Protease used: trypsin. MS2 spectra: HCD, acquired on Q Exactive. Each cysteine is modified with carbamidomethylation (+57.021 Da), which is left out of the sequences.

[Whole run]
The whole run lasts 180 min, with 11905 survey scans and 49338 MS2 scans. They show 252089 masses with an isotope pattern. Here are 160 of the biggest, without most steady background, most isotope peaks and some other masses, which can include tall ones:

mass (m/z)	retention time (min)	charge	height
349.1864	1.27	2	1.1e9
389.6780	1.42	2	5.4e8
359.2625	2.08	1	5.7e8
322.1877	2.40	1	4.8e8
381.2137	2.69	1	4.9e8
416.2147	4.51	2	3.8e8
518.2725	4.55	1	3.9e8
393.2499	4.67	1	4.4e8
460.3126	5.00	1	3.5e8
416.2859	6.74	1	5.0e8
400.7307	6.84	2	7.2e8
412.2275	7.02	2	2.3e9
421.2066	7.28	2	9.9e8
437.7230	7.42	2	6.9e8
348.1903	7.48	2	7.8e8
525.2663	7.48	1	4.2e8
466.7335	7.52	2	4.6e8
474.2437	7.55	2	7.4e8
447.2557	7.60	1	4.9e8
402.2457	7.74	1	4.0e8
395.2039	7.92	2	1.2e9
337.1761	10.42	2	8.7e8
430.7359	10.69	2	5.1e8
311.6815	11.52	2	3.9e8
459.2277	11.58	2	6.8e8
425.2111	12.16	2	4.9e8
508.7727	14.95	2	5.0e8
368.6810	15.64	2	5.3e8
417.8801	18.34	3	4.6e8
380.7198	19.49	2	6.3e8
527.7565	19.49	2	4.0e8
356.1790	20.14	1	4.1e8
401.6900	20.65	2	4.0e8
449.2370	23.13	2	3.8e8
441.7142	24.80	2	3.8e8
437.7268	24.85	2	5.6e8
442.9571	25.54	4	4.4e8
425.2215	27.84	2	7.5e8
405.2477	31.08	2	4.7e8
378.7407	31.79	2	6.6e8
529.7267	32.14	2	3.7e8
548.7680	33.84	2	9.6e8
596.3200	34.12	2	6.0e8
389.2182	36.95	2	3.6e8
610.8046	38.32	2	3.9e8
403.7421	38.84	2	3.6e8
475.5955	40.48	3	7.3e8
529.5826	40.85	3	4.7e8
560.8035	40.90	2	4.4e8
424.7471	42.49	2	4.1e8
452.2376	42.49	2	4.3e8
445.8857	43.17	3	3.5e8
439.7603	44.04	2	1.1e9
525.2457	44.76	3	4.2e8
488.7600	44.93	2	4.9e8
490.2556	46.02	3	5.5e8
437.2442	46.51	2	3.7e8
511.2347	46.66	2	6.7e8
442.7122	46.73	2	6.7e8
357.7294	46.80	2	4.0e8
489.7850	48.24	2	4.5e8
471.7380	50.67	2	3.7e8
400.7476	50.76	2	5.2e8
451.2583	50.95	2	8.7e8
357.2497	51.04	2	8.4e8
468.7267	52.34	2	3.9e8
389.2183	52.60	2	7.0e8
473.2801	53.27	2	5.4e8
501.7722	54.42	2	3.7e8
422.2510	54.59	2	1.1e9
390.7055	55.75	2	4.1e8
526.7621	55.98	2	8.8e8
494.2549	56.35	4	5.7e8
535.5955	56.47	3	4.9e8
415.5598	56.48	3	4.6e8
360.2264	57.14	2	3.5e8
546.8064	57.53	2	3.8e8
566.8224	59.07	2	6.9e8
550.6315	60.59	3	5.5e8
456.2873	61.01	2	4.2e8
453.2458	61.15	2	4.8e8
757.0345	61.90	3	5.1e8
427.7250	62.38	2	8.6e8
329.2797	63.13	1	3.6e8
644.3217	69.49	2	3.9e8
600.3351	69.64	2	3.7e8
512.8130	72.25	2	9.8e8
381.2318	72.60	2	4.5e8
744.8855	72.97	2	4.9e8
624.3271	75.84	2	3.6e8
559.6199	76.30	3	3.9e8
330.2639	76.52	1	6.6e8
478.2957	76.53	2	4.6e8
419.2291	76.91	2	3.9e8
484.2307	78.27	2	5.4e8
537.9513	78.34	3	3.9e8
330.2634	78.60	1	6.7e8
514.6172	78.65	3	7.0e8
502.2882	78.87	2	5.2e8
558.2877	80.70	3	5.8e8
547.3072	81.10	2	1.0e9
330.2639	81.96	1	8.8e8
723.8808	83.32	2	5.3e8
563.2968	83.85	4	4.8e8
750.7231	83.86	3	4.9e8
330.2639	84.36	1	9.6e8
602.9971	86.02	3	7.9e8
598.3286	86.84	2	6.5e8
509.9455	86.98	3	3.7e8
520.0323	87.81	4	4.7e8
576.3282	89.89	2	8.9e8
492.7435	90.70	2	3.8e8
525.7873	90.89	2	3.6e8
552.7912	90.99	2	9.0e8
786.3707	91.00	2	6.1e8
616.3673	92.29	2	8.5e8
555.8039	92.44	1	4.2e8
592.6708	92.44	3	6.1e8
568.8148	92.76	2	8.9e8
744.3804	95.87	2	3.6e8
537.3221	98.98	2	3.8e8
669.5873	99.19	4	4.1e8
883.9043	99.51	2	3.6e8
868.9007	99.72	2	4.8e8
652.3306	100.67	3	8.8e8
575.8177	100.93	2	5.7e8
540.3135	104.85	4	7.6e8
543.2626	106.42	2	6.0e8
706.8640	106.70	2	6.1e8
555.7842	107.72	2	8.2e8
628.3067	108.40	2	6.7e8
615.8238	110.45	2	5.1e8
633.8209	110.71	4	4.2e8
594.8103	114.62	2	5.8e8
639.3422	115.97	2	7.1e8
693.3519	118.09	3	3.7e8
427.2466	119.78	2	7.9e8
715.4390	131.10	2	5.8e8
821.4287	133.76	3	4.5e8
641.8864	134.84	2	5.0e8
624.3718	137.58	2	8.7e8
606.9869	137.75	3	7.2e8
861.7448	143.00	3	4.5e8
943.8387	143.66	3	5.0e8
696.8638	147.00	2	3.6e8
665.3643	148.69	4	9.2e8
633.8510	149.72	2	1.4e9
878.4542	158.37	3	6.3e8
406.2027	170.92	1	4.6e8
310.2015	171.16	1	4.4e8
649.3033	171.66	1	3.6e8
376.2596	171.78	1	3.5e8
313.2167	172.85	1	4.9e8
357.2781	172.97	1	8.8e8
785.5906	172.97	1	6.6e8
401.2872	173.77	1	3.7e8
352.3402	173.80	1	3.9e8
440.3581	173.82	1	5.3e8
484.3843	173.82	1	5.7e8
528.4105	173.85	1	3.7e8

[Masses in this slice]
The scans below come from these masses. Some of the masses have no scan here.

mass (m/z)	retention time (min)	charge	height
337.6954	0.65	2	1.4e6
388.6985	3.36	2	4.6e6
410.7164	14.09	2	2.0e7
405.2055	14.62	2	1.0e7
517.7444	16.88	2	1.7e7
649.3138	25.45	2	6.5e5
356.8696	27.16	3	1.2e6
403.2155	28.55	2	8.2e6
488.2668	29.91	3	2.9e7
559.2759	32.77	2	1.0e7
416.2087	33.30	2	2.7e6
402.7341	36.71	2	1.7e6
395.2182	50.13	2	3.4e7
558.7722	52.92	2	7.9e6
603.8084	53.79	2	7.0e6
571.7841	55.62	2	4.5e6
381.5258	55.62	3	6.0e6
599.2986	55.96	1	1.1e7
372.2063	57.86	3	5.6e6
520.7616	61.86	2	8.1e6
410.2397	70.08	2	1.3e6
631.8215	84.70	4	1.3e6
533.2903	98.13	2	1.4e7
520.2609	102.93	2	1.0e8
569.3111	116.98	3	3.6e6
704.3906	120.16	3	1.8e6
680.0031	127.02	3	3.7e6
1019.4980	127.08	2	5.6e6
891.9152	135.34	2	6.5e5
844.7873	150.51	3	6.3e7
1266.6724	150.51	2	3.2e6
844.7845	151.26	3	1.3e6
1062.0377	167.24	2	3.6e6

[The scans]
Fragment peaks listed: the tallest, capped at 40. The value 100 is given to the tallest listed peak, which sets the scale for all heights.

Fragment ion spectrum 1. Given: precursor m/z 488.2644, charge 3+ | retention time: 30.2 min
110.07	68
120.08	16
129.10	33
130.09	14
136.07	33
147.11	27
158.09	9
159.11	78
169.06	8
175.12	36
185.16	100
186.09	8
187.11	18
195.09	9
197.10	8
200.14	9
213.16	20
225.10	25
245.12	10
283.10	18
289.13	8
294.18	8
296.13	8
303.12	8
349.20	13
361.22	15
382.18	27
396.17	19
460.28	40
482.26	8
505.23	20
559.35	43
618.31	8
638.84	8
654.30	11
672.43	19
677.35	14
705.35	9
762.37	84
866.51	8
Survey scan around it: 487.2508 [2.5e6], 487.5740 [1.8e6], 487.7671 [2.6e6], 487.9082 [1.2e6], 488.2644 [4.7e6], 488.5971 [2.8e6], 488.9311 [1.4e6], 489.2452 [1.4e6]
First choice: SVSHADGHLVVVSR (99%)
Peak assignments:
110.07	68	immonium H
120.08	16	?
129.10	33	?
130.09	14	?
136.07	33	?
147.11	27	?
158.09	9	y1-NH3
159.11	78	a2
169.06	8	?
175.12	36	y1
185.16	100	internal-LV-CO
186.09	8	?
187.11	18	b2
195.09	9	internal-GH
197.10	8	internal-SH-CO
200.14	9	?
213.16	20	internal-LV
225.10	25	internal-SH
245.12	10	y2-NH3
283.10	18	?
289.13	8	?
294.18	8	?
296.13	8	internal-SHA
303.12	8	?
349.20	13	?
361.22	15	y3
382.18	27	?
396.17	19	b8^2+
460.28	40	y4
482.26	8	precursor-H2O^3+
505.23	20	?
559.35	43	y5
618.31	8	?
638.84	8	y12^2+
654.30	11	?
672.43	19	y6
677.35	14	?
705.35	9	?
762.37	84	?
866.51	8	y8

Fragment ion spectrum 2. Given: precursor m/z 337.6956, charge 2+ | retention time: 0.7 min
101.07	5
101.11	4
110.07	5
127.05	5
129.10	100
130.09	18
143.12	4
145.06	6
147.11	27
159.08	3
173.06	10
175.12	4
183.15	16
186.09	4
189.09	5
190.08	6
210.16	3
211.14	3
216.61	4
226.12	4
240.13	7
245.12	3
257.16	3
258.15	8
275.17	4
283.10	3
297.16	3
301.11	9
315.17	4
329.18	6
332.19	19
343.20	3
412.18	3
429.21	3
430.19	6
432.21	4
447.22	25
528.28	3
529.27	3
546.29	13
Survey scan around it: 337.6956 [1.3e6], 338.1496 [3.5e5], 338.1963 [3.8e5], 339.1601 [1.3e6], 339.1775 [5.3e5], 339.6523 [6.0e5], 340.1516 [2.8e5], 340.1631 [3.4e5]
First choice: KEAAAGK (95%)
Peak assignments:
101.07	5	?
101.11	4	a1
110.07	5	?
127.05	5	?
129.10	100	y1-H2O
130.09	18	y1-NH3
143.12	4	?
145.06	6	?
147.11	27	y1
159.08	3	?
173.06	10	?
175.12	4	?
183.15	16	?
186.09	4	?
189.09	5	?
190.08	6	?
210.16	3	?
211.14	3	?
216.61	4	?
226.12	4	?
240.13	7	b2-H2O
245.12	3	?
257.16	3	y3-H2O
258.15	8	b2
275.17	4	y3
283.10	3	?
297.16	3	?
301.11	9	?
315.17	4	?
329.18	6	b3
332.19	19	?
343.20	3	?
412.18	3	?
429.21	3	?
430.19	6	?
432.21	4	?
447.22	25	?
528.28	3	b6
529.27	3	y6-NH3
546.29	13	y6

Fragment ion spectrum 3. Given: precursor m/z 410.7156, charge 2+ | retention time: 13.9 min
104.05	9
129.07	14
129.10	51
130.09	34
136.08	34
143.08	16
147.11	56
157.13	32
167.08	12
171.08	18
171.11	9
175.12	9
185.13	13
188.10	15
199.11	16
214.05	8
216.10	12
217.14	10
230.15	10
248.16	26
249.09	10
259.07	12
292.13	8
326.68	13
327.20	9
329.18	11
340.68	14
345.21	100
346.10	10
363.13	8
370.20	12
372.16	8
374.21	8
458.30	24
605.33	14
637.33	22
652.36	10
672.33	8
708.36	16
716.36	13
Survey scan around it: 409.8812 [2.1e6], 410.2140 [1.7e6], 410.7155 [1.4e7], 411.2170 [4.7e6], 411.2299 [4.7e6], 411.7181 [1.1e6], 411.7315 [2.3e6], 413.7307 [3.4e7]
First choice: NTM(ox)IPTK (99%)
Peak assignments:
104.05	9	immonium M
129.07	14	?
129.10	51	y1-H2O
130.09	34	y1-NH3
136.08	34	?
143.08	16	?
147.11	56	y1
157.13	32	?
167.08	12	?
171.08	18	?
171.11	9	internal-PT-CO
175.12	9	?
185.13	13	?
188.10	15	a2
199.11	16	internal-PT
214.05	8	?
216.10	12	b2
217.14	10	?
230.15	10	y2-H2O
248.16	26	y2
249.09	10	internal-TM(ox)
259.07	12	?
292.13	8	?
326.68	13	?
327.20	9	y3-H2O
329.18	11	?
340.68	14	?
345.21	100	y3
346.10	10	b3-NH3
363.13	8	b3
370.20	12	?
372.16	8	?
374.21	8	?
458.30	24	y4
605.33	14	y5
637.33	22	?
652.36	10	?
672.33	8	?
708.36	16	?
716.36	13	?

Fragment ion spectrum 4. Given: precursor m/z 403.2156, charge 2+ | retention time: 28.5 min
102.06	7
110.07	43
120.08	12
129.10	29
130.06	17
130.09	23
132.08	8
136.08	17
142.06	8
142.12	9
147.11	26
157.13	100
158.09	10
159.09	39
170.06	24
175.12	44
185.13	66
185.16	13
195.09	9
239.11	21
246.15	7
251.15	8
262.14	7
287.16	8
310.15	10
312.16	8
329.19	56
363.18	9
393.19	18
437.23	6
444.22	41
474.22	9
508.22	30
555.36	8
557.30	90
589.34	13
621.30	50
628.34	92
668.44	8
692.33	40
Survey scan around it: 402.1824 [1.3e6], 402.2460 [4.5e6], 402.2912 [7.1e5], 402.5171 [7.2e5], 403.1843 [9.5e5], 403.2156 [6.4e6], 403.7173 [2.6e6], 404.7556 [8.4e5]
First choice: IALDM(ox)AR (99%)
Peak assignments:
102.06	7	?
110.07	43	?
120.08	12	?
129.10	29	?
130.06	17	?
130.09	23	?
132.08	8	?
136.08	17	?
142.06	8	?
142.12	9	?
147.11	26	?
157.13	100	a2
158.09	10	y1-NH3
159.09	39	?
170.06	24	?
175.12	44	y1
185.13	66	b2
185.16	13	?
195.09	9	?
239.11	21	?
246.15	7	y2
251.15	8	?
262.14	7	?
287.16	8	?
310.15	10	?
312.16	8	?
329.19	56	y3-CH4SO
363.18	9	?
393.19	18	y3
437.23	6	?
444.22	41	y4-CH4SO
474.22	9	?
508.22	30	y4
555.36	8	?
557.30	90	y5-CH4SO
589.34	13	?
621.30	50	y5
628.34	92	y6-CH4SO
668.44	8	?
692.33	40	y6

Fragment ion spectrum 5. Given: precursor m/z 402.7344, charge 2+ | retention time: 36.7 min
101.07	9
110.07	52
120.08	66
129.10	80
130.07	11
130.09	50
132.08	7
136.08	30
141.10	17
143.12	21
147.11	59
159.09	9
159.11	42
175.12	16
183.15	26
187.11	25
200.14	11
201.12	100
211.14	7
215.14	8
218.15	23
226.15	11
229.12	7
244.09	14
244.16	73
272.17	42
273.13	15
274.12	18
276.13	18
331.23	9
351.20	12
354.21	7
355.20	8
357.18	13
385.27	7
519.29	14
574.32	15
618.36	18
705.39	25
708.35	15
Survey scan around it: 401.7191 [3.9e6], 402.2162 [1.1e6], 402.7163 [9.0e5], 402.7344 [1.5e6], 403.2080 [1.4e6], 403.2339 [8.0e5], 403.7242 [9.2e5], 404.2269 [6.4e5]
First choice: VSVFQPK (90%)
Peak assignments:
101.07	9	immonium Q
110.07	52	?
120.08	66	immonium F
129.10	80	y1-H2O
130.07	11	?
130.09	50	y1-NH3
132.08	7	?
136.08	30	?
141.10	17	?
143.12	21	?
147.11	59	y1
159.09	9	?
159.11	42	a2
175.12	16	?
183.15	26	?
187.11	25	b2
200.14	11	?
201.12	100	?
211.14	7	?
215.14	8	?
218.15	23	?
226.15	11	y2-H2O
229.12	7	?
244.09	14	?
244.16	73	y2
272.17	42	?
273.13	15	?
274.12	18	?
276.13	18	?
331.23	9	?
351.20	12	?
354.21	7	y3-H2O
355.20	8	y3-NH3
357.18	13	?
385.27	7	?
519.29	14	y4
574.32	15	?
618.36	18	y5
705.39	25	y6
708.35	15	?

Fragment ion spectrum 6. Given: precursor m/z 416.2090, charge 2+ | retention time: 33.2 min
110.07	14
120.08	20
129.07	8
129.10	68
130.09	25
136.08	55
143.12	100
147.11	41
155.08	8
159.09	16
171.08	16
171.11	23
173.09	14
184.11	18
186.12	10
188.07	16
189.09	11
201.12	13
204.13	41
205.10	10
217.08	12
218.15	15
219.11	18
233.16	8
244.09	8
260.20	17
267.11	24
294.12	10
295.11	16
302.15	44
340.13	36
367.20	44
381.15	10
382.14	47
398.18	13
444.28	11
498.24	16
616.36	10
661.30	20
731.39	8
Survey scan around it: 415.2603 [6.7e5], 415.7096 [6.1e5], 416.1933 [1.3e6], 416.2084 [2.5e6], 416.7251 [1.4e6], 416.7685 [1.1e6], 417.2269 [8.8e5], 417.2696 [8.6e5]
First choice: AVYMYGK (95%)
Peak assignments:
110.07	14	?
120.08	20	?
129.07	8	?
129.10	68	y1-H2O
130.09	25	y1-NH3
136.08	55	immonium Y
143.12	100	a2
147.11	41	y1
155.08	8	?
159.09	16	?
171.08	16	?
171.11	23	b2
173.09	14	?
184.11	18	?
186.12	10	y2-H2O
188.07	16	?
189.09	11	?
201.12	13	?
204.13	41	y2
205.10	10	?
217.08	12	?
218.15	15	?
219.11	18	?
233.16	8	?
244.09	8	?
260.20	17	?
267.11	24	?
294.12	10	?
295.11	16	?
302.15	44	?
340.13	36	?
367.20	44	y3
381.15	10	?
382.14	47	?
398.18	13	?
444.28	11	?
498.24	16	y4
616.36	10	?
661.30	20	y5
731.39	8	?

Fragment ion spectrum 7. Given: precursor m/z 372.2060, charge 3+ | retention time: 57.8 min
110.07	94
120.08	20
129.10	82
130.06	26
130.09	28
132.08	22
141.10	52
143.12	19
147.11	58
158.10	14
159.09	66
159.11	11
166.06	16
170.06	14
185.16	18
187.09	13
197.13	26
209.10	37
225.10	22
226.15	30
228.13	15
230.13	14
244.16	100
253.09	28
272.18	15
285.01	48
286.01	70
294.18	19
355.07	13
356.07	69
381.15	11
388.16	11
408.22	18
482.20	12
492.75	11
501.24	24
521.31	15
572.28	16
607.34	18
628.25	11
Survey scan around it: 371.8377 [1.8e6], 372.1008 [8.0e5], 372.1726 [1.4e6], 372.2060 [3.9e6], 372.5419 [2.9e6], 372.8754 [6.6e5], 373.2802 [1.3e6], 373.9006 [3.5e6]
First choice: LWAHSYLPK (98%)
Peak assignments:
110.07	94	immonium H
120.08	20	?
129.10	82	y1-H2O
130.06	26	?
130.09	28	y1-NH3
132.08	22	?
141.10	52	?
143.12	19	?
147.11	58	y1
158.10	14	?
159.09	66	immonium W
159.11	11	?
166.06	16	?
170.06	14	?
185.16	18	?
187.09	13	?
197.13	26	?
209.10	37	?
225.10	22	?
226.15	30	y2-H2O
228.13	15	?
230.13	14	?
244.16	100	y2
253.09	28	?
272.18	15	a2
285.01	48	?
286.01	70	?
294.18	19	?
355.07	13	?
356.07	69	?
381.15	11	?
388.16	11	internal-HSY
408.22	18	y7^2+
482.20	12	?
492.75	11	y8-NH3^2+
501.24	24	internal-HSYL
521.31	15	?
572.28	16	?
607.34	18	y5
628.25	11	?

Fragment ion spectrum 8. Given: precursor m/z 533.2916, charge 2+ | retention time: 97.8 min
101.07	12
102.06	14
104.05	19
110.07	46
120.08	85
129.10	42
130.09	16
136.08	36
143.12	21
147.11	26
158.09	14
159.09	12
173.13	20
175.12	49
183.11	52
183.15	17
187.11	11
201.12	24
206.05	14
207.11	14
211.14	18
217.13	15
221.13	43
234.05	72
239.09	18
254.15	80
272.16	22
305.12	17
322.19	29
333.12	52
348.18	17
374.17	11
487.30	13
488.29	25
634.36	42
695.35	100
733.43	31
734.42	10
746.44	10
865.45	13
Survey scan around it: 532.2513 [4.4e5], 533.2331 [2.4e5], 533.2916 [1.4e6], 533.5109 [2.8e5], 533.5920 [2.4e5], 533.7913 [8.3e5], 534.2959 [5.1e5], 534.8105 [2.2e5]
First choice: LSAVPFEFR (99%)
Peak assignments:
101.07	12	?
102.06	14	immonium E
104.05	19	?
110.07	46	?
120.08	85	immonium F
129.10	42	?
130.09	16	?
136.08	36	?
143.12	21	?
147.11	26	?
158.09	14	y1-NH3
159.09	12	?
173.13	20	a2
175.12	49	y1
183.11	52	b2-H2O
183.15	17	?
187.11	11	?
201.12	24	b2
206.05	14	?
207.11	14	?
211.14	18	?
217.13	15	?
221.13	43	?
234.05	72	?
239.09	18	?
254.15	80	b3-H2O
272.16	22	b3
305.12	17	?
322.19	29	y2
333.12	52	?
348.18	17	y5^2+
374.17	11	internal-PFE
487.30	13	?
488.29	25	?
634.36	42	?
695.35	100	y5
733.43	31	?
734.42	10	?
746.44	10	?
865.45	13	y7

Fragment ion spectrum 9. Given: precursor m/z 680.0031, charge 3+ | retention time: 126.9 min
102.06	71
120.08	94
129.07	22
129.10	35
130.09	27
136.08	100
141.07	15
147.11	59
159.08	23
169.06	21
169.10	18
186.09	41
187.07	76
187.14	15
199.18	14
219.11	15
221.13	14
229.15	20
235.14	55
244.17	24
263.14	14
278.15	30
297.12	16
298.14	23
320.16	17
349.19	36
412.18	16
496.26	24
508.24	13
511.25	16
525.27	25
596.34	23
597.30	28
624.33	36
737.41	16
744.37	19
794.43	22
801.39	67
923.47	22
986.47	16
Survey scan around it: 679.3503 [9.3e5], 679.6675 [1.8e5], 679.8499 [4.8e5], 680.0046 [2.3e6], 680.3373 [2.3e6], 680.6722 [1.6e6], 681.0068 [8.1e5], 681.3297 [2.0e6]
First choice: VPAENLLGEEGQGFTFAMK (99%)
Peak assignments:
102.06	71	immonium E
120.08	94	immonium F
129.07	22	?
129.10	35	y1-H2O
130.09	27	y1-NH3
136.08	100	?
141.07	15	?
147.11	59	y1
159.08	23	internal-GE-CO
169.06	21	internal-GE-H2O
169.10	18	internal-PA
186.09	41	internal-GQ
187.07	76	internal-GE
187.14	15	?
199.18	14	?
219.11	15	internal-FA
221.13	14	?
229.15	20	?
235.14	55	?
244.17	24	?
263.14	14	?
278.15	30	y2
297.12	16	?
298.14	23	internal-PAE
320.16	17	internal-TFA
349.19	36	y3
412.18	16	internal-PAEN
496.26	24	y4
508.24	13	?
511.25	16	b5
525.27	25	internal-PAENL
596.34	23	a6
597.30	28	y5
624.33	36	b6
737.41	16	b7
744.37	19	y6
794.43	22	b8
801.39	67	y7
923.47	22	b9
986.47	16	y9

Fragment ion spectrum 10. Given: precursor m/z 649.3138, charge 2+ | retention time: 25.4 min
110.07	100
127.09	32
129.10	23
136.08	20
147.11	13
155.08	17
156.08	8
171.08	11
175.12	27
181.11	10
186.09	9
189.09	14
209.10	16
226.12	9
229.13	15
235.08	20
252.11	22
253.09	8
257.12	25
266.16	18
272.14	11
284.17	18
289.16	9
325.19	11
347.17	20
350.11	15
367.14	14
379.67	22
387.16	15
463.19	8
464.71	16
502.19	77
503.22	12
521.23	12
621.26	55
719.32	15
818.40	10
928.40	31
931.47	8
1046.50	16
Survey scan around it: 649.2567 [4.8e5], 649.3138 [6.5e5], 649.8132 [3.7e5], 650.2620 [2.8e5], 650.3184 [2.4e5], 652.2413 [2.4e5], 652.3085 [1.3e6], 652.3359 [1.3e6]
First choice: NHDLVAETENR (99%)
Peak assignments:
110.07	100	immonium H
127.09	32	?
129.10	23	?
136.08	20	?
147.11	13	?
155.08	17	?
156.08	8	?
171.08	11	?
175.12	27	y1
181.11	10	?
186.09	9	?
189.09	14	?
209.10	16	?
226.12	9	?
229.13	15	?
235.08	20	b2-NH3
252.11	22	b2
253.09	8	?
257.12	25	?
266.16	18	?
272.14	11	y2-NH3
284.17	18	?
289.16	9	y2
325.19	11	?
347.17	20	?
350.11	15	b3-NH3
367.14	14	b3
379.67	22	?
387.16	15	?
463.19	8	b4-NH3
464.71	16	?
502.19	77	?
503.22	12	?
521.23	12	?
621.26	55	?
719.32	15	y6
818.40	10	y7
928.40	31	?
931.47	8	y8
1046.50	16	y9

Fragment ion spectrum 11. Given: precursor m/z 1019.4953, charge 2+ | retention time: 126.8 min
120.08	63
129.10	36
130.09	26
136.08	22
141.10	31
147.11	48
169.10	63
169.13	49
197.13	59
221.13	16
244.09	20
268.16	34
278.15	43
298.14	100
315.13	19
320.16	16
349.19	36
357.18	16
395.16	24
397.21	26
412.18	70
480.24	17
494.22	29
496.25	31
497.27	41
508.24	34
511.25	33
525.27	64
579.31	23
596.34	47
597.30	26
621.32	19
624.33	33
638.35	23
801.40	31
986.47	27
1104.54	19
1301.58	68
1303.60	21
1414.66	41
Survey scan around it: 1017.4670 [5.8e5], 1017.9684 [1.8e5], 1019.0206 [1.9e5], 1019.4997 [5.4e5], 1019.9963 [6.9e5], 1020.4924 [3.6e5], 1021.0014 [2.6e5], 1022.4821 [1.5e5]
Same neutral mass as scan 9, at another charge and at about the same time. The peaks in common include scan 9's b6, y1, y2, y3, y4, y5, y7 and y9.
First choice: VPAENLLGEEGQGFTFAMK (99%)
Peak assignments:
120.08	63	immonium F
129.10	36	y1-H2O
130.09	26	y1-NH3
136.08	22	?
141.10	31	internal-PA-CO
147.11	48	y1
169.10	63	internal-PA
169.13	49	a2
197.13	59	b2
221.13	16	?
244.09	20	internal-EN
268.16	34	b3
278.15	43	y2
298.14	100	internal-PAE
315.13	19	internal-AEN
320.16	16	internal-TFA
349.19	36	y3
357.18	16	internal-ENL
395.16	24	?
397.21	26	b4
412.18	70	internal-PAEN
480.24	17	?
494.22	29	b5-NH3
496.25	31	y4
497.27	41	?
508.24	34	?
511.25	33	b5
525.27	64	internal-PAENL
579.31	23	?
596.34	47	a6
597.30	26	y5
621.32	19	?
624.33	33	b6
638.35	23	internal-PAENLL
801.40	31	y7
986.47	27	y9
1104.54	19	?
1301.58	68	y12
1303.60	21	?
1414.66	41	y13

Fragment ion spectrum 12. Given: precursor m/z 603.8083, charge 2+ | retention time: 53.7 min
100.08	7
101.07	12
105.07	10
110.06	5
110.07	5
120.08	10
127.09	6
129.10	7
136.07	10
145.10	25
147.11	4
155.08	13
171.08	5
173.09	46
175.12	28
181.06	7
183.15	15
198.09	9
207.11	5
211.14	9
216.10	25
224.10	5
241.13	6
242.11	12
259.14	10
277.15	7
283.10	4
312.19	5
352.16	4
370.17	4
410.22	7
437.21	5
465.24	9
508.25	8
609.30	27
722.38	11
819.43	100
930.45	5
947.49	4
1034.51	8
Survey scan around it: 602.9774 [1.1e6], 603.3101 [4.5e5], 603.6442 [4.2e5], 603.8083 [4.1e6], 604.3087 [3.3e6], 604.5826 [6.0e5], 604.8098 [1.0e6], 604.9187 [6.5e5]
First choice: ATSQPITAFDR (99%)
Peak assignments:
100.08	7	?
101.07	12	immonium Q
105.07	10	?
110.06	5	?
110.07	5	?
120.08	10	immonium F
127.09	6	?
129.10	7	?
136.07	10	?
145.10	25	a2
147.11	4	?
155.08	13	b2-H2O
171.08	5	?
173.09	46	b2
175.12	28	y1
181.06	7	?
183.15	15	internal-PI-CO
198.09	9	internal-SQ-H2O
207.11	5	?
211.14	9	internal-PI
216.10	25	internal-SQ
224.10	5	?
241.13	6	?
242.11	12	b3-H2O
259.14	10	?
277.15	7	?
283.10	4	?
312.19	5	internal-PIT
352.16	4	?
370.17	4	b4-H2O
410.22	7	y7^2+
437.21	5	y3
465.24	9	y8-H2O^2+
508.25	8	y4
609.30	27	y5
722.38	11	y6
819.43	100	y7
930.45	5	?
947.49	4	y8
1034.51	8	y9

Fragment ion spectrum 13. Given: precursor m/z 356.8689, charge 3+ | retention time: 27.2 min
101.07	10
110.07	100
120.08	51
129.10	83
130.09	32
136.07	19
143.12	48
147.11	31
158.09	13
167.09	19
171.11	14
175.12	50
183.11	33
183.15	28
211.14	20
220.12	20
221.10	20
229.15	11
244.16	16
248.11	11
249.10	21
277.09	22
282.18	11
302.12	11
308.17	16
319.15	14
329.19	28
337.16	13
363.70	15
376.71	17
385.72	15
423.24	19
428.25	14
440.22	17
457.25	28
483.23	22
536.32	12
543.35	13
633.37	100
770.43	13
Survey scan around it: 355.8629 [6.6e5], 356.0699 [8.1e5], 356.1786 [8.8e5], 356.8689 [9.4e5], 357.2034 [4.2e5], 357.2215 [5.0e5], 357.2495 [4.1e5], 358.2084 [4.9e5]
First choice: VAQHPIFTR (95%)
Peak assignments:
101.07	10	immonium Q
110.07	100	immonium H
120.08	51	immonium F
129.10	83	?
130.09	32	?
136.07	19	?
143.12	48	a2
147.11	31	?
158.09	13	y1-NH3
167.09	19	?
171.11	14	b2
175.12	50	y1
183.11	33	?
183.15	28	internal-PI-CO
211.14	20	internal-PI
220.12	20	?
221.10	20	?
229.15	11	?
244.16	16	?
248.11	11	?
249.10	21	?
277.09	22	?
282.18	11	?
302.12	11	?
308.17	16	?
319.15	14	?
329.19	28	?
337.16	13	internal-AQH
363.70	15	?
376.71	17	y6-H2O^2+
385.72	15	y6^2+
423.24	19	y3
428.25	14	?
440.22	17	?
457.25	28	?
483.23	22	?
536.32	12	y4
543.35	13	?
633.37	100	y5
770.43	13	y6

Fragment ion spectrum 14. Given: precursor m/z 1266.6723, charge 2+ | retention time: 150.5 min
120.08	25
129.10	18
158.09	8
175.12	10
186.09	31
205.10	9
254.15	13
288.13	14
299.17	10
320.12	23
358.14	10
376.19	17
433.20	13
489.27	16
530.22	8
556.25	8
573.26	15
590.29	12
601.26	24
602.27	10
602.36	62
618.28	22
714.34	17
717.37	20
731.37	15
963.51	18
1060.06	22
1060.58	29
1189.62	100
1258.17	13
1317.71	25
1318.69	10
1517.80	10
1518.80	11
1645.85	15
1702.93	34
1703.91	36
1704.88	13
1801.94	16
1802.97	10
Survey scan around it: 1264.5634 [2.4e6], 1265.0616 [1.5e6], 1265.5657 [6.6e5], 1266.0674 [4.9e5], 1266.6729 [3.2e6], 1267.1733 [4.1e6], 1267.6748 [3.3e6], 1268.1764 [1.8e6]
First choice: ANIDGFLVGGASLKPEFVDIINSR (99%)
Peak assignments:
120.08	25	immonium F
129.10	18	?
158.09	8	a2
175.12	10	y1
186.09	31	b2
205.10	9	internal-GF
254.15	13	?
288.13	14	?
299.17	10	b3
320.12	23	internal-DGF
358.14	10	?
376.19	17	y3
433.20	13	internal-IDGF
489.27	16	y4
530.22	8	?
556.25	8	?
573.26	15	?
590.29	12	a6
601.26	24	b6-NH3
602.27	10	?
602.36	62	y5
618.28	22	b6
714.34	17	b7-NH3
717.37	20	y6
731.37	15	b7
963.51	18	y8
1060.06	22	y20^2+
1060.58	29	?
1189.62	100	y10
1258.17	13	precursor-NH3^2+
1317.71	25	y11
1318.69	10	?
1517.80	10	y13
1518.80	11	y13 M+1
1645.85	15	?
1702.93	34	y16
1703.91	36	?
1704.88	13	?
1801.94	16	?
1802.97	10	?

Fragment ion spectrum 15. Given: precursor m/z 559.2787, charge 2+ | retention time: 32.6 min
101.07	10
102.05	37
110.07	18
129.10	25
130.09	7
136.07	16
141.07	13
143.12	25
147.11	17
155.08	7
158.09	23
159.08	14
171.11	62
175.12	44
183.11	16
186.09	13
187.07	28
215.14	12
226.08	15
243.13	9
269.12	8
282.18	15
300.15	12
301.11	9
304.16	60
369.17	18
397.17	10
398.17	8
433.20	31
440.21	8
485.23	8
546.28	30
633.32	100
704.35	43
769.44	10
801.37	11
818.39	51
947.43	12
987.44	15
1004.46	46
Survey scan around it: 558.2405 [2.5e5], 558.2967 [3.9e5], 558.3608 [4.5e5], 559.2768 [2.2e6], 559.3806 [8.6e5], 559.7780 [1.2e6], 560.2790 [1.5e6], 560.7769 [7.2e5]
First choice: LGENASLEER (99%)
Peak assignments:
101.07	10	?
102.05	37	immonium E
110.07	18	?
129.10	25	?
130.09	7	?
136.07	16	?
141.07	13	internal-AS-H2O
143.12	25	a2
147.11	17	?
155.08	7	?
158.09	23	y1-NH3
159.08	14	internal-AS
171.11	62	b2
175.12	44	y1
183.11	16	?
186.09	13	internal-NA
187.07	28	internal-GE
215.14	12	internal-LE-CO
226.08	15	?
243.13	9	internal-LE
269.12	8	?
282.18	15	?
300.15	12	b3
301.11	9	internal-GEN
304.16	60	y2
369.17	18	?
397.17	10	b4-NH3
398.17	8	?
433.20	31	y3
440.21	8	?
485.23	8	?
546.28	30	y4
633.32	100	y5
704.35	43	y6
769.44	10	?
801.37	11	y7-NH3
818.39	51	y7
947.43	12	y8
987.44	15	?
1004.46	46	y9

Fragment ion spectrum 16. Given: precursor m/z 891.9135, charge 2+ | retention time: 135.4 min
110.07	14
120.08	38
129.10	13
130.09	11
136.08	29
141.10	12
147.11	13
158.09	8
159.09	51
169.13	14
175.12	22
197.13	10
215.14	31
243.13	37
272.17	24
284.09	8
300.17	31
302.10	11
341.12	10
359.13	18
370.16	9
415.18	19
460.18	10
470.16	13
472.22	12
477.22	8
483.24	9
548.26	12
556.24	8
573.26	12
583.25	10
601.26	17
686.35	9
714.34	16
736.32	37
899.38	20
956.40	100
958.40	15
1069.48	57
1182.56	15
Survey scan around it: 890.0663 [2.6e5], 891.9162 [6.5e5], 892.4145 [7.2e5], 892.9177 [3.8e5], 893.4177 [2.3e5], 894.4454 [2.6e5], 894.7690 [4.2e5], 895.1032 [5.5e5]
First choice: LEGDWLIGYGMACAAR (99%)
Peak assignments:
110.07	14	?
120.08	38	?
129.10	13	?
130.09	11	?
136.08	29	immonium Y
141.10	12	?
147.11	13	?
158.09	8	y1-NH3
159.09	51	immonium W
169.13	14	?
175.12	22	y1
197.13	10	?
215.14	31	a2
243.13	37	b2
272.17	24	internal-WL-CO
284.09	8	internal-EGD-H2O
300.17	31	internal-WL
302.10	11	internal-EGD
341.12	10	?
359.13	18	internal-GDW
370.16	9	?
415.18	19	b4
460.18	10	?
470.16	13	?
472.22	12	internal-GDWL
477.22	8	y4
483.24	9	?
548.26	12	y5
556.24	8	?
573.26	12	a5
583.25	10	b5-H2O
601.26	17	b5
686.35	9	a6
714.34	16	b6
736.32	37	y7
899.38	20	y8
956.40	100	y9
958.40	15	?
1069.48	57	y10
1182.56	15	y11

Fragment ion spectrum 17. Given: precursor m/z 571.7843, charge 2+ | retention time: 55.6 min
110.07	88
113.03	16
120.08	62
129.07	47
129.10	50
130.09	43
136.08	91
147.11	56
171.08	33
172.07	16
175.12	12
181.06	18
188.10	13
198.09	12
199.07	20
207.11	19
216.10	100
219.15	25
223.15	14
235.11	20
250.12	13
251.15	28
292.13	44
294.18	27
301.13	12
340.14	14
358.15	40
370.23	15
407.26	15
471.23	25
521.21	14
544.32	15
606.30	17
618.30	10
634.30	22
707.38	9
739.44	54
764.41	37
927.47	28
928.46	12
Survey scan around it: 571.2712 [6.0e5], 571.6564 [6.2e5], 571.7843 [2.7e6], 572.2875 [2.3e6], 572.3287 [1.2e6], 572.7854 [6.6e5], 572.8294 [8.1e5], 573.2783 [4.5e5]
First choice: TNYGYHLFK (99%)
Peak assignments:
110.07	88	immonium H
113.03	16	?
120.08	62	immonium F
129.07	47	?
129.10	50	y1-H2O
130.09	43	y1-NH3
136.08	91	immonium Y
147.11	56	y1
171.08	33	?
172.07	16	?
175.12	12	?
181.06	18	?
188.10	13	a2
198.09	12	b2-H2O
199.07	20	b2-NH3
207.11	19	?
216.10	100	b2
219.15	25	?
223.15	14	internal-HL-CO
235.11	20	?
250.12	13	?
251.15	28	internal-HL
292.13	44	?
294.18	27	y2
301.13	12	internal-YH
340.14	14	?
358.15	40	internal-GYH
370.23	15	?
407.26	15	y3
471.23	25	internal-GYHL
521.21	14	internal-YGYH
544.32	15	y4
606.30	17	?
618.30	10	?
634.30	22	?
707.38	9	y5
739.44	54	?
764.41	37	y6
927.47	28	y7
928.46	12	?

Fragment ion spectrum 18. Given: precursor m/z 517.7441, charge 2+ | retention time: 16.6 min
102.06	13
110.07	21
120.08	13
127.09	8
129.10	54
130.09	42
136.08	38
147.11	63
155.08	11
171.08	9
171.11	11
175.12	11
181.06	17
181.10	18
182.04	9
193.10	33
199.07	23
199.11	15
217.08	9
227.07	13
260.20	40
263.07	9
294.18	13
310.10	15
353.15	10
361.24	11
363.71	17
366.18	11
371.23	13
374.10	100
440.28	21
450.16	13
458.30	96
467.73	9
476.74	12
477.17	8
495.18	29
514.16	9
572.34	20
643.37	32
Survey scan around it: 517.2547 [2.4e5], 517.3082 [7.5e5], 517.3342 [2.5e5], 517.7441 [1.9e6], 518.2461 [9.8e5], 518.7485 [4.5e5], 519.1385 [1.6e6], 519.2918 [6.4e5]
First choice: EDM(ox)ANPTLK (99%)
Peak assignments:
102.06	13	a1
110.07	21	?
120.08	13	?
127.09	8	?
129.10	54	y1-H2O
130.09	42	y1-NH3
136.08	38	?
147.11	63	y1
155.08	11	?
171.08	9	?
171.11	11	internal-PT-CO
175.12	11	?
181.06	17	?
181.10	18	internal-PT-H2O
182.04	9	?
193.10	33	?
199.07	23	?
199.11	15	internal-PT
217.08	9	a2
227.07	13	b2-H2O
260.20	40	y2
263.07	9	internal-DM(ox)
294.18	13	?
310.10	15	?
353.15	10	?
361.24	11	y3
363.71	17	?
366.18	11	?
371.23	13	?
374.10	100	b3-H2O
440.28	21	y4-H2O
450.16	13	?
458.30	96	y4
467.73	9	?
476.74	12	?
477.17	8	?
495.18	29	?
514.16	9	?
572.34	20	y5
643.37	32	y6

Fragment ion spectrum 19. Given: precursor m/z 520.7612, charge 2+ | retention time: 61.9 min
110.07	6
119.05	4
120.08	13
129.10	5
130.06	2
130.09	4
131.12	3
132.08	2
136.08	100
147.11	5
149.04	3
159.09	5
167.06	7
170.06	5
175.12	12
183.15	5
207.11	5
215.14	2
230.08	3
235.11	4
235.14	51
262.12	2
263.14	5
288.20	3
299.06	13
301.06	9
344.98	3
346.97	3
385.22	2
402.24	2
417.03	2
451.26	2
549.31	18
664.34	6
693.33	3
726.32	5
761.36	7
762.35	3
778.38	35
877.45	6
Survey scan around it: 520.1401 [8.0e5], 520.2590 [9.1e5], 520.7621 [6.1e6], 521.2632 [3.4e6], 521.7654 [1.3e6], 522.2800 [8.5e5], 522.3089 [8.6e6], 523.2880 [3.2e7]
First choice: YAIQDFQR (35%)
Peak assignments:
110.07	6	?
119.05	4	?
120.08	13	immonium F
129.10	5	?
130.06	2	?
130.09	4	?
131.12	3	?
132.08	2	?
136.08	100	immonium Y
147.11	5	?
149.04	3	?
159.09	5	?
167.06	7	?
170.06	5	?
175.12	12	y1
183.15	5	?
207.11	5	a2
215.14	2	?
230.08	3	?
235.11	4	b2
235.14	51	?
262.12	2	?
263.14	5	?
288.20	3	?
299.06	13	?
301.06	9	?
344.98	3	?
346.97	3	?
385.22	2	?
402.24	2	?
417.03	2	?
451.26	2	?
549.31	18	?
664.34	6	?
693.33	3	y5
726.32	5	?
761.36	7	?
762.35	3	?
778.38	35	?
877.45	6	y7

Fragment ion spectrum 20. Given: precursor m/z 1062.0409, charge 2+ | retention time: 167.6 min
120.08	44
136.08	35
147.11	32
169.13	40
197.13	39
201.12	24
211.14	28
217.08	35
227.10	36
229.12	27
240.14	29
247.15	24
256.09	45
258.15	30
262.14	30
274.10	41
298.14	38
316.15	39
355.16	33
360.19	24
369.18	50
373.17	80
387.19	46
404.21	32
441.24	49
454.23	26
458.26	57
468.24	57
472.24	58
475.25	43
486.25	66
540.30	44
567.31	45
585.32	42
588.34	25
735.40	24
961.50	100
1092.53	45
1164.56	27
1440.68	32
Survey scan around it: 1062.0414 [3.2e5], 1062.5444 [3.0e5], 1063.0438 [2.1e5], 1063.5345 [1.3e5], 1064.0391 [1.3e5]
First choice: LGSEVVVFEAMPEFLAAADK (99%)
Peak assignments:
120.08	44	immonium F
136.08	35	?
147.11	32	y1
169.13	40	?
197.13	39	?
201.12	24	internal-EV-CO
211.14	28	?
217.08	35	internal-SE
227.10	36	internal-PE
229.12	27	internal-EV
240.14	29	b3-H2O
247.15	24	internal-VF
256.09	45	internal-GSE-H2O
258.15	30	b3
262.14	30	y2
274.10	41	internal-GSE
298.14	38	?
316.15	39	y3-NH3
355.16	33	?
360.19	24	?
369.18	50	b4-H2O
373.17	80	internal-GSEV
387.19	46	b4
404.21	32	y4
441.24	49	?
454.23	26	?
458.26	57	a5
468.24	57	b5-H2O
472.24	58	?
475.25	43	y5
486.25	66	b5
540.30	44	?
567.31	45	b6-H2O
585.32	42	b6
588.34	25	y6
735.40	24	y7
961.50	100	y9
1092.53	45	y10
1164.56	27	?
1440.68	32	?

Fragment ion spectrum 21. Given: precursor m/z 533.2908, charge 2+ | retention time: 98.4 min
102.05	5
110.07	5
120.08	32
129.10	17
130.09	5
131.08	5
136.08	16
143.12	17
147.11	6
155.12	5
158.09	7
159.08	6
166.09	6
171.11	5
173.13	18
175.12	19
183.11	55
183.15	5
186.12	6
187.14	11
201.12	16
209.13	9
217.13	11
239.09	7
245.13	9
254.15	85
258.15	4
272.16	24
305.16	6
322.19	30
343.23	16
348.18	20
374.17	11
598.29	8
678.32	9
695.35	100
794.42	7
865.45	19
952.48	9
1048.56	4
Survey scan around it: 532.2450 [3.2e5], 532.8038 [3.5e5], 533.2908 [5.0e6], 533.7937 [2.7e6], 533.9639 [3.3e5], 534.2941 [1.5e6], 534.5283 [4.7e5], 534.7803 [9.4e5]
Same precursor as scan 8. Shared peaks include scan 8's b2, b3, y1, y2, y5, y5^2+ and y7.
First choice: LSAVPFEFR (99%)
Peak assignments:
102.05	5	immonium E
110.07	5	?
120.08	32	immonium F
129.10	17	?
130.09	5	?
131.08	5	internal-SA-CO
136.08	16	?
143.12	17	internal-AV-CO
147.11	6	?
155.12	5	?
158.09	7	y1-NH3
159.08	6	internal-SA
166.09	6	?
171.11	5	internal-AV
173.13	18	a2
175.12	19	y1
183.11	55	b2-H2O
183.15	5	?
186.12	6	?
187.14	11	?
201.12	16	b2
209.13	9	?
217.13	11	internal-PF-CO
239.09	7	?
245.13	9	internal-PF
254.15	85	b3-H2O
258.15	4	internal-SAV
272.16	24	b3
305.16	6	y2-NH3
322.19	30	y2
343.23	16	?
348.18	20	y5^2+
374.17	11	internal-PFE
598.29	8	y4
678.32	9	y5-NH3
695.35	100	y5
794.42	7	y6
865.45	19	y7
952.48	9	y8
1048.56	4	?

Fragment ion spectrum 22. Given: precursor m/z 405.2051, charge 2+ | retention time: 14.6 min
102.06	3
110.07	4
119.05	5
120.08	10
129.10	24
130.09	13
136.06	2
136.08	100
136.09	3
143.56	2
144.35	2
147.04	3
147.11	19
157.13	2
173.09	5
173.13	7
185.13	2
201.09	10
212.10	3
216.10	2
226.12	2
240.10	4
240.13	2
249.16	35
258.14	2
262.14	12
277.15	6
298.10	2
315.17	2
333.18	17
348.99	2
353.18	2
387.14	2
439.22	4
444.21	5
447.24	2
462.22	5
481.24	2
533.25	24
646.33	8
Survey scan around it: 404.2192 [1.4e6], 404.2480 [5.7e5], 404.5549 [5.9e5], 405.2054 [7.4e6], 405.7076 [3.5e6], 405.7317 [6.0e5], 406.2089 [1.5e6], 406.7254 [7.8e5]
First choice: YLAEADK (99%)
Peak assignments:
102.06	3	immonium E
110.07	4	?
119.05	5	?
120.08	10	?
129.10	24	y1-H2O
130.09	13	y1-NH3
136.06	2	?
136.08	100	immonium Y
136.09	3	?
143.56	2	?
144.35	2	?
147.04	3	?
147.11	19	y1
157.13	2	internal-LA-CO
173.09	5	internal-AE-CO
173.13	7	?
185.13	2	internal-LA
201.09	10	internal-AE
212.10	3	?
216.10	2	?
226.12	2	?
240.10	4	?
240.13	2	?
249.16	35	a2
258.14	2	?
262.14	12	y2
277.15	6	b2
298.10	2	?
315.17	2	y3-H2O
333.18	17	y3
348.99	2	?
353.18	2	?
387.14	2	?
439.22	4	?
444.21	5	y4-H2O
447.24	2	?
462.22	5	y4
481.24	2	?
533.25	24	y5
646.33	8	y6

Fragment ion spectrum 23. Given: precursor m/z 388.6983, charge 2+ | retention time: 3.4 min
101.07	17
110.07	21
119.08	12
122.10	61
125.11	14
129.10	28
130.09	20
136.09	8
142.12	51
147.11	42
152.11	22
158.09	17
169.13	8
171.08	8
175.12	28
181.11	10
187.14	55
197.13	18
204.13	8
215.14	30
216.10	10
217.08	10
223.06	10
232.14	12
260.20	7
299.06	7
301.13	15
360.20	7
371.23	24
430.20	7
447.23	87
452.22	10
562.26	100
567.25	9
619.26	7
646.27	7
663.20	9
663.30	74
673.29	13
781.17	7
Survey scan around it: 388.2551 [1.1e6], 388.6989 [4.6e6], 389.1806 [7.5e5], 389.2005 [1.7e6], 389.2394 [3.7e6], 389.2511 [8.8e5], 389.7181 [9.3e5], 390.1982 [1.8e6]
First choice: LTDSQGR (99%)
Peak assignments:
101.07	17	immonium Q
110.07	21	?
119.08	12	?
122.10	61	?
125.11	14	?
129.10	28	?
130.09	20	?
136.09	8	?
142.12	51	?
147.11	42	?
152.11	22	?
158.09	17	y1-NH3
169.13	8	?
171.08	8	?
175.12	28	y1
181.11	10	?
187.14	55	a2
197.13	18	b2-H2O
204.13	8	?
215.14	30	b2
216.10	10	internal-SQ
217.08	10	internal-TD
223.06	10	?
232.14	12	y2
260.20	7	?
299.06	7	?
301.13	15	?
360.20	7	y3
371.23	24	?
430.20	7	y4-NH3
447.23	87	y4
452.22	10	?
562.26	100	y5
567.25	9	?
619.26	7	?
646.27	7	y6-NH3
663.20	9	?
663.30	74	y6
673.29	13	?
781.17	7	?

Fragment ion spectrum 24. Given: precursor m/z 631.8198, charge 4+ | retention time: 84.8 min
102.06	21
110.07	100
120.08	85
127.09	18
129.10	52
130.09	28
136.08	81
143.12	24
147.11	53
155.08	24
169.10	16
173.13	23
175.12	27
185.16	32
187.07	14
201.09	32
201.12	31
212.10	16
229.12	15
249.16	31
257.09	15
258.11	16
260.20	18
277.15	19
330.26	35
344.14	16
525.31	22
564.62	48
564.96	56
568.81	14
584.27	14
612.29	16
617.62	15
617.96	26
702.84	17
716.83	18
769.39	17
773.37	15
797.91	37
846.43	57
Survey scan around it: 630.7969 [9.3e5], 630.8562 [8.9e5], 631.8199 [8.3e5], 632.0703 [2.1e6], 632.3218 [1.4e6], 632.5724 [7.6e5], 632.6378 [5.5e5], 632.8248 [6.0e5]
First choice: YGNAQVSLPGGCAIGSRPVDQHLK (85%)
Peak assignments:
102.06	21	?
110.07	100	immonium H
120.08	85	?
127.09	18	?
129.10	52	y1-H2O
130.09	28	y1-NH3
136.08	81	immonium Y
143.12	24	?
147.11	53	y1
155.08	24	?
169.10	16	?
173.13	23	?
175.12	27	?
185.16	32	?
187.07	14	?
201.09	32	?
201.12	31	?
212.10	16	internal-PGG
229.12	15	?
249.16	31	?
257.09	15	?
258.11	16	?
260.20	18	y2
277.15	19	?
330.26	35	?
344.14	16	?
525.31	22	y4
564.62	48	y16^3+
564.96	56	y16^3+ M+1
568.81	14	y10^2+
584.27	14	?
612.29	16	?
617.62	15	?
617.96	26	?
702.84	17	?
716.83	18	?
769.39	17	y14^2+
773.37	15	?
797.91	37	y15^2+
846.43	57	y16^2+

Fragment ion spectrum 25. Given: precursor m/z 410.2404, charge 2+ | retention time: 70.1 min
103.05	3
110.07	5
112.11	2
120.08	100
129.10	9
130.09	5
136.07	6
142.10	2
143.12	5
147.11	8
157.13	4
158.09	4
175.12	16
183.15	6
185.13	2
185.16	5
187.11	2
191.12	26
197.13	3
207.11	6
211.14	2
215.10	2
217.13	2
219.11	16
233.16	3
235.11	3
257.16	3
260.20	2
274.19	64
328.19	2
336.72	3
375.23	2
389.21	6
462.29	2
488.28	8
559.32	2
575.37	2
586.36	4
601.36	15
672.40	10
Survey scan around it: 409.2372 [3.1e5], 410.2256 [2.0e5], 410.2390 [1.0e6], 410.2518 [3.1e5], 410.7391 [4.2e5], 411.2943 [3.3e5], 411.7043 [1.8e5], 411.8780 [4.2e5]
First choice: FAIVDVR (99%)
Peak assignments:
103.05	3	?
110.07	5	?
112.11	2	?
120.08	100	immonium F
129.10	9	?
130.09	5	?
136.07	6	?
142.10	2	?
143.12	5	?
147.11	8	?
157.13	4	internal-AI-CO
158.09	4	y1-NH3
175.12	16	y1
183.15	6	?
185.13	2	internal-AI
185.16	5	?
187.11	2	internal-VD-CO
191.12	26	a2
197.13	3	?
207.11	6	?
211.14	2	?
215.10	2	internal-VD
217.13	2	?
219.11	16	b2
233.16	3	?
235.11	3	?
257.16	3	y2-NH3
260.20	2	?
274.19	64	y2
328.19	2	internal-IVD
336.72	3	?
375.23	2	?
389.21	6	y3
462.29	2	?
488.28	8	y4
559.32	2	?
575.37	2	?
586.36	4	?
601.36	15	y5
672.40	10	y6

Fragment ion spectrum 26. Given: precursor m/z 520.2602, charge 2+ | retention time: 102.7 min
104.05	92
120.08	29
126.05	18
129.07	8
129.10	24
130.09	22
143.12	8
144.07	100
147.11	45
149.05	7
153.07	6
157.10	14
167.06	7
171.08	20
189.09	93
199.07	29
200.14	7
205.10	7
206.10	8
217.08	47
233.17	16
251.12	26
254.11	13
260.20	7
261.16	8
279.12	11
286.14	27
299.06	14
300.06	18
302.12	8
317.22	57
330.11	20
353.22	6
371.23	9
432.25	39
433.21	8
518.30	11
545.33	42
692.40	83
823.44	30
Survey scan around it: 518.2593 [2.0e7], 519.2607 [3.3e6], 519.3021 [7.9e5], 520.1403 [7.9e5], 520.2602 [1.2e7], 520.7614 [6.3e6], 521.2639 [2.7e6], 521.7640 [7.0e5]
First choice: DTMFLDGLK (99%)
Peak assignments:
104.05	92	immonium M
120.08	29	immonium F
126.05	18	?
129.07	8	?
129.10	24	y1-H2O
130.09	22	y1-NH3
143.12	8	?
144.07	100	?
147.11	45	y1
149.05	7	?
153.07	6	?
157.10	14	?
167.06	7	?
171.08	20	?
189.09	93	a2
199.07	29	b2-H2O
200.14	7	?
205.10	7	?
206.10	8	?
217.08	47	b2
233.17	16	internal-FL-CO
251.12	26	internal-MF-CO
254.11	13	?
260.20	7	y2
261.16	8	internal-FL
279.12	11	internal-MF
286.14	27	internal-LDG
299.06	14	?
300.06	18	?
302.12	8	?
317.22	57	y3
330.11	20	b3-H2O
353.22	6	?
371.23	9	?
432.25	39	y4
433.21	8	internal-FLDG
518.30	11	?
545.33	42	y5
692.40	83	y6
823.44	30	y7

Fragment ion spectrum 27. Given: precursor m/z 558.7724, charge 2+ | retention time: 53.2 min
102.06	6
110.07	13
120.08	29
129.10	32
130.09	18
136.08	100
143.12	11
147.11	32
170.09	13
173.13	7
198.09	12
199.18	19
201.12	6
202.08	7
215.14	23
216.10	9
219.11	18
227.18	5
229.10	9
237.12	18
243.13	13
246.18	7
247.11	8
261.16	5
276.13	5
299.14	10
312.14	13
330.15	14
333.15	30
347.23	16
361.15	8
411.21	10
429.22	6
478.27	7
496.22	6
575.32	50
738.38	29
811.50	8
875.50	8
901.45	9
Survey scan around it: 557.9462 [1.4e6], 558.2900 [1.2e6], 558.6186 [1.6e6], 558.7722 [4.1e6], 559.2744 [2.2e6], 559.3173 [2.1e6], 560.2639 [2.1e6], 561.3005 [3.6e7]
First choice: GGTYYPMTVK (99%)
Peak assignments:
102.06	6	?
110.07	13	?
120.08	29	?
129.10	32	y1-H2O
130.09	18	y1-NH3
136.08	100	immonium Y
143.12	11	?
147.11	32	y1
170.09	13	?
173.13	7	internal-TV-CO
198.09	12	b3-H2O
199.18	19	?
201.12	6	internal-TV
202.08	7	?
215.14	23	?
216.10	9	b3
219.11	18	?
227.18	5	?
229.10	9	internal-PM
237.12	18	?
243.13	13	?
246.18	7	y2
247.11	8	?
261.16	5	?
276.13	5	?
299.14	10	?
312.14	13	internal-PMT-H2O
330.15	14	internal-PMT
333.15	30	?
347.23	16	y3
361.15	8	b4-H2O
411.21	10	?
429.22	6	internal-PMTV
478.27	7	y4
496.22	6	?
575.32	50	y5
738.38	29	y6
811.50	8	?
875.50	8	?
901.45	9	y7

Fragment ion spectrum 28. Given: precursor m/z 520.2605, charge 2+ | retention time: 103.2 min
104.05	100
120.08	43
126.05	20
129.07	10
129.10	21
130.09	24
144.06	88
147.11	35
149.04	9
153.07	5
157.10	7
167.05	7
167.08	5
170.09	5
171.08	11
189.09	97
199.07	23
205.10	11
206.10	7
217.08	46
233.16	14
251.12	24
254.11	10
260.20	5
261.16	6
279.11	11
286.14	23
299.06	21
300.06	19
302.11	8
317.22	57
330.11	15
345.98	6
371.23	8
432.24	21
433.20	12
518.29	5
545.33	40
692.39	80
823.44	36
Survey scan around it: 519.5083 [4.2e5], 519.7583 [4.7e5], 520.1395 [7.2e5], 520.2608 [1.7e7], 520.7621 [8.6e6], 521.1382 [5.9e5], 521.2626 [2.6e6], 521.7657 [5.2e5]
The same precursor as scan 26. Shared peaks include that scan's b2, y1, y2, y3, y4, y5, y6 and y7.
First choice: DTMFLDGLK (99%)
Peak assignments:
104.05	100	immonium M
120.08	43	immonium F
126.05	20	?
129.07	10	?
129.10	21	y1-H2O
130.09	24	y1-NH3
144.06	88	?
147.11	35	y1
149.04	9	?
153.07	5	?
157.10	7	?
167.05	7	?
167.08	5	?
170.09	5	?
171.08	11	?
189.09	97	a2
199.07	23	b2-H2O
205.10	11	?
206.10	7	?
217.08	46	b2
233.16	14	internal-FL-CO
251.12	24	internal-MF-CO
254.11	10	?
260.20	5	y2
261.16	6	internal-FL
279.11	11	internal-MF
286.14	23	internal-LDG
299.06	21	?
300.06	19	?
302.11	8	?
317.22	57	y3
330.11	15	b3-H2O
345.98	6	?
371.23	8	?
432.24	21	y4
433.20	12	internal-FLDG
518.29	5	?
545.33	40	y5
692.39	80	y6
823.44	36	y7

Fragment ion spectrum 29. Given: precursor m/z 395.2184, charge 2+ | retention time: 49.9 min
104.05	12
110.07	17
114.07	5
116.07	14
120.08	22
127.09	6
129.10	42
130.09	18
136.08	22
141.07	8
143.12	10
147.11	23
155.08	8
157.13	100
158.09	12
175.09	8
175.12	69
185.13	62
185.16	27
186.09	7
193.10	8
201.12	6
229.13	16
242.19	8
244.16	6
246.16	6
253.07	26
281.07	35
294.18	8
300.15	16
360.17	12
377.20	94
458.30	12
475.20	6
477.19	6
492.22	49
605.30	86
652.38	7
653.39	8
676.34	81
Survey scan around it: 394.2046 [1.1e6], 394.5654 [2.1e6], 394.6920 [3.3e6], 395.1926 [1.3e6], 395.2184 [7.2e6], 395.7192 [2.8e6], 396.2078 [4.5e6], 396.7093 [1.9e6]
Against scan 4, the neutral mass is about 15.99 Da lighter. The peaks in common include scan 4's b2, y1 and y2. Shifted by that mass: that scan's y3 to 377.20, y4 to 492.22, y5 to 605.30, y6 to 676.34.
First choice: IALDMAR (99%)
Peak assignments:
104.05	12	immonium M
110.07	17	?
114.07	5	?
116.07	14	?
120.08	22	?
127.09	6	?
129.10	42	?
130.09	18	?
136.08	22	?
141.07	8	?
143.12	10	?
147.11	23	?
155.08	8	?
157.13	100	a2
158.09	12	y1-NH3
175.09	8	?
175.12	69	y1
185.13	62	b2
185.16	27	?
186.09	7	?
193.10	8	?
201.12	6	?
229.13	16	y2-NH3
242.19	8	?
244.16	6	?
246.16	6	y2
253.07	26	?
281.07	35	?
294.18	8	?
300.15	16	internal-ALD
360.17	12	y3-NH3
377.20	94	y3
458.30	12	?
475.20	6	y4-NH3
477.19	6	?
492.22	49	y4
605.30	86	y5
652.38	7	?
653.39	8	?
676.34	81	y6

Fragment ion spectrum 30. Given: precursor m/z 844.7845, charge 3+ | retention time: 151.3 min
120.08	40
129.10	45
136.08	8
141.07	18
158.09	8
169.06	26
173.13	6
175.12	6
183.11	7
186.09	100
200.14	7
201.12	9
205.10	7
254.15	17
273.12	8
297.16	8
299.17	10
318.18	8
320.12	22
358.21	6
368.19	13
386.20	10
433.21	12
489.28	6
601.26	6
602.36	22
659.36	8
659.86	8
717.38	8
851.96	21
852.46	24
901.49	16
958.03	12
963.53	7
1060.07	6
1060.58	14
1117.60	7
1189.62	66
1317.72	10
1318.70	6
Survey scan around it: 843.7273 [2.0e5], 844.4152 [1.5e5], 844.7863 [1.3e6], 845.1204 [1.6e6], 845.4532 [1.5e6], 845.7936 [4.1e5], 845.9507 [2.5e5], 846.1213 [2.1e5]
The same neutral mass as scan 14, in a different charge state. Shared peaks include that scan's y1, y4, y5, y6, y8, y10, y11 and y20^2+.
First choice: ANIDGFLVGGASLKPEFVDIINSR (99%)
Peak assignments:
120.08	40	immonium F
129.10	45	?
136.08	8	?
141.07	18	?
158.09	8	a2
169.06	26	b2-NH3
173.13	6	internal-SL-CO
175.12	6	y1
183.11	7	internal-SL-H2O
186.09	100	b2
200.14	7	?
201.12	9	internal-SL
205.10	7	internal-GF
254.15	17	?
273.12	8	internal-GGAS
297.16	8	?
299.17	10	b3
318.18	8	internal-GFL
320.12	22	internal-DGF
358.21	6	?
368.19	13	?
386.20	10	?
433.21	12	internal-IDGF
489.28	6	y4
601.26	6	b6-NH3
602.36	22	y5
659.36	8	y11^2+
659.86	8	y11^2+ M+1
717.38	8	y6
851.96	21	y16^2+
852.46	24	y16^2+ M+1
901.49	16	y17^2+
958.03	12	y18^2+
963.53	7	y8
1060.07	6	y20^2+
1060.58	14	y20^2+ M+1
1117.60	7	y21^2+
1189.62	66	y10
1317.72	10	y11
1318.70	6	?

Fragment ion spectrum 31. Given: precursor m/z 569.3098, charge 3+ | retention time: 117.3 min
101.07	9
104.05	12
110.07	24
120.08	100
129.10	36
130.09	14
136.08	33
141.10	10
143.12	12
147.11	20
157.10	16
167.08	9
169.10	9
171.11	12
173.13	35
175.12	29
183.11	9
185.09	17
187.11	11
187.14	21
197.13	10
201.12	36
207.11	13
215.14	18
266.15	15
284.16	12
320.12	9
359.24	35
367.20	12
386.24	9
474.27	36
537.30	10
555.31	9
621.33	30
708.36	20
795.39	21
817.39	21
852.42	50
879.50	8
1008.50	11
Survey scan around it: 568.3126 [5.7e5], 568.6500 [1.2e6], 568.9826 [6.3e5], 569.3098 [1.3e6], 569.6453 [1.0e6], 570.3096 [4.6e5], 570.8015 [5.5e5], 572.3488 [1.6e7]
First choice: AAAAAAAAM(ox)TTPAKKSEK picked at isotope +1 (35%)
Peak assignments:
101.07	9	?
104.05	12	immonium M
110.07	24	?
120.08	100	?
129.10	36	y1-H2O
130.09	14	y1-NH3
136.08	33	?
141.10	10	?
143.12	12	?
147.11	20	y1
157.10	16	?
167.08	9	?
169.10	9	?
171.11	12	?
173.13	35	?
175.12	29	?
183.11	9	?
185.09	17	?
187.11	11	?
187.14	21	?
197.13	10	?
201.12	36	?
207.11	13	?
215.14	18	?
266.15	15	?
284.16	12	?
320.12	9	?
359.24	35	?
367.20	12	?
386.24	9	?
474.27	36	?
537.30	10	?
555.31	9	?
621.33	30	?
708.36	20	?
795.39	21	?
817.39	21	b10
852.42	50	?
879.50	8	?
1008.50	11	?

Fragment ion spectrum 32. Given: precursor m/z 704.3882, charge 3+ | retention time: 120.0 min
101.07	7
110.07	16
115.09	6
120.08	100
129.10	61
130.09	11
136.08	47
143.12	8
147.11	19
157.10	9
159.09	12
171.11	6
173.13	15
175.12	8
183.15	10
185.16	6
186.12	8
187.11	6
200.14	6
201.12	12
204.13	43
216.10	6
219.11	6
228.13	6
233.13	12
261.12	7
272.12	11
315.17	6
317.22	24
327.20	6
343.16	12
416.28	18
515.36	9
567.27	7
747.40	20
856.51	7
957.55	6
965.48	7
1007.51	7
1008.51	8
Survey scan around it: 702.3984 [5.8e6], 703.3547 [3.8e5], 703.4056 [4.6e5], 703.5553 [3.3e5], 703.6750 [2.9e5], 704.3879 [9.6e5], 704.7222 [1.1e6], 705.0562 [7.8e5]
First choice: KVVAFSDPYFTNNLVVIGK (99%)
Peak assignments:
101.07	7	?
110.07	16	?
115.09	6	?
120.08	100	immonium F
129.10	61	y1-H2O
130.09	11	y1-NH3
136.08	47	immonium Y
143.12	8	internal-VA-CO
147.11	19	y1
157.10	9	?
159.09	12	?
171.11	6	internal-VA
173.13	15	?
175.12	8	?
183.15	10	?
185.16	6	?
186.12	8	y2-H2O
187.11	6	y2-NH3
200.14	6	internal-NL-CO
201.12	12	?
204.13	43	y2
216.10	6	internal-TN
219.11	6	internal-AF
228.13	6	internal-NL
233.13	12	internal-PY-CO
261.12	7	internal-PY
272.12	11	?
315.17	6	?
317.22	24	y3
327.20	6	internal-NLV
343.16	12	?
416.28	18	y4
515.36	9	y5
567.27	7	?
747.40	20	b7
856.51	7	y8
957.55	6	y9
965.48	7	?
1007.51	7	b9
1008.51	8	b9 M+1

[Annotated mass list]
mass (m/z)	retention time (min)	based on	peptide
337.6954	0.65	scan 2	KEAAAGK
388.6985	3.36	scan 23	LTDSQGR
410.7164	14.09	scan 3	NTM(ox)IPTK
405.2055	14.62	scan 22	YLAEADK
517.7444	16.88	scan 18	EDM(ox)ANPTLK
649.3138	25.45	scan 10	NHDLVAETENR
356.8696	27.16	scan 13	VAQHPIFTR
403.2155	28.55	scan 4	IALDM(ox)AR
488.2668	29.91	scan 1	SVSHADGHLVVVSR
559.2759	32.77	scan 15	LGENASLEER
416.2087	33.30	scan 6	AVYMYGK
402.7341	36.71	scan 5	VSVFQPK
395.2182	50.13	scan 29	IALDMAR
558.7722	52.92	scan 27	GGTYYPMTVK
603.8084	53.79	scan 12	ATSQPITAFDR
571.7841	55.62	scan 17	TNYGYHLFK
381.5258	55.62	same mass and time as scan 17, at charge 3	TNYGYHLFK
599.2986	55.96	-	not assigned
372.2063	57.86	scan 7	LWAHSYLPK
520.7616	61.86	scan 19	YAIQDFQR (only a guess)
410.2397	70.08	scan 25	FAIVDVR
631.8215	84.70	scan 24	YGNAQVSLPGGCAIGSRPVDQHLK
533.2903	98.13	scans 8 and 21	LSAVPFEFR
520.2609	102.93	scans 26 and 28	DTMFLDGLK
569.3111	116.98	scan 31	AAAAAAAAM(ox)TTPAKKSEK picked at isotope +1 (only a guess)
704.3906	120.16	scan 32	KVVAFSDPYFTNNLVVIGK
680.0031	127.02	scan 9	VPAENLLGEEGQGFTFAMK
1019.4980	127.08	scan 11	VPAENLLGEEGQGFTFAMK
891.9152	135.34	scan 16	LEGDWLIGYGMACAAR
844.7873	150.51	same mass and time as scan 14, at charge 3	ANIDGFLVGGASLKPEFVDIINSR
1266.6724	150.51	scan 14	ANIDGFLVGGASLKPEFVDIINSR
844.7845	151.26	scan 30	ANIDGFLVGGASLKPEFVDIINSR
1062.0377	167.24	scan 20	LGSEVVVFEAMPEFLAAADK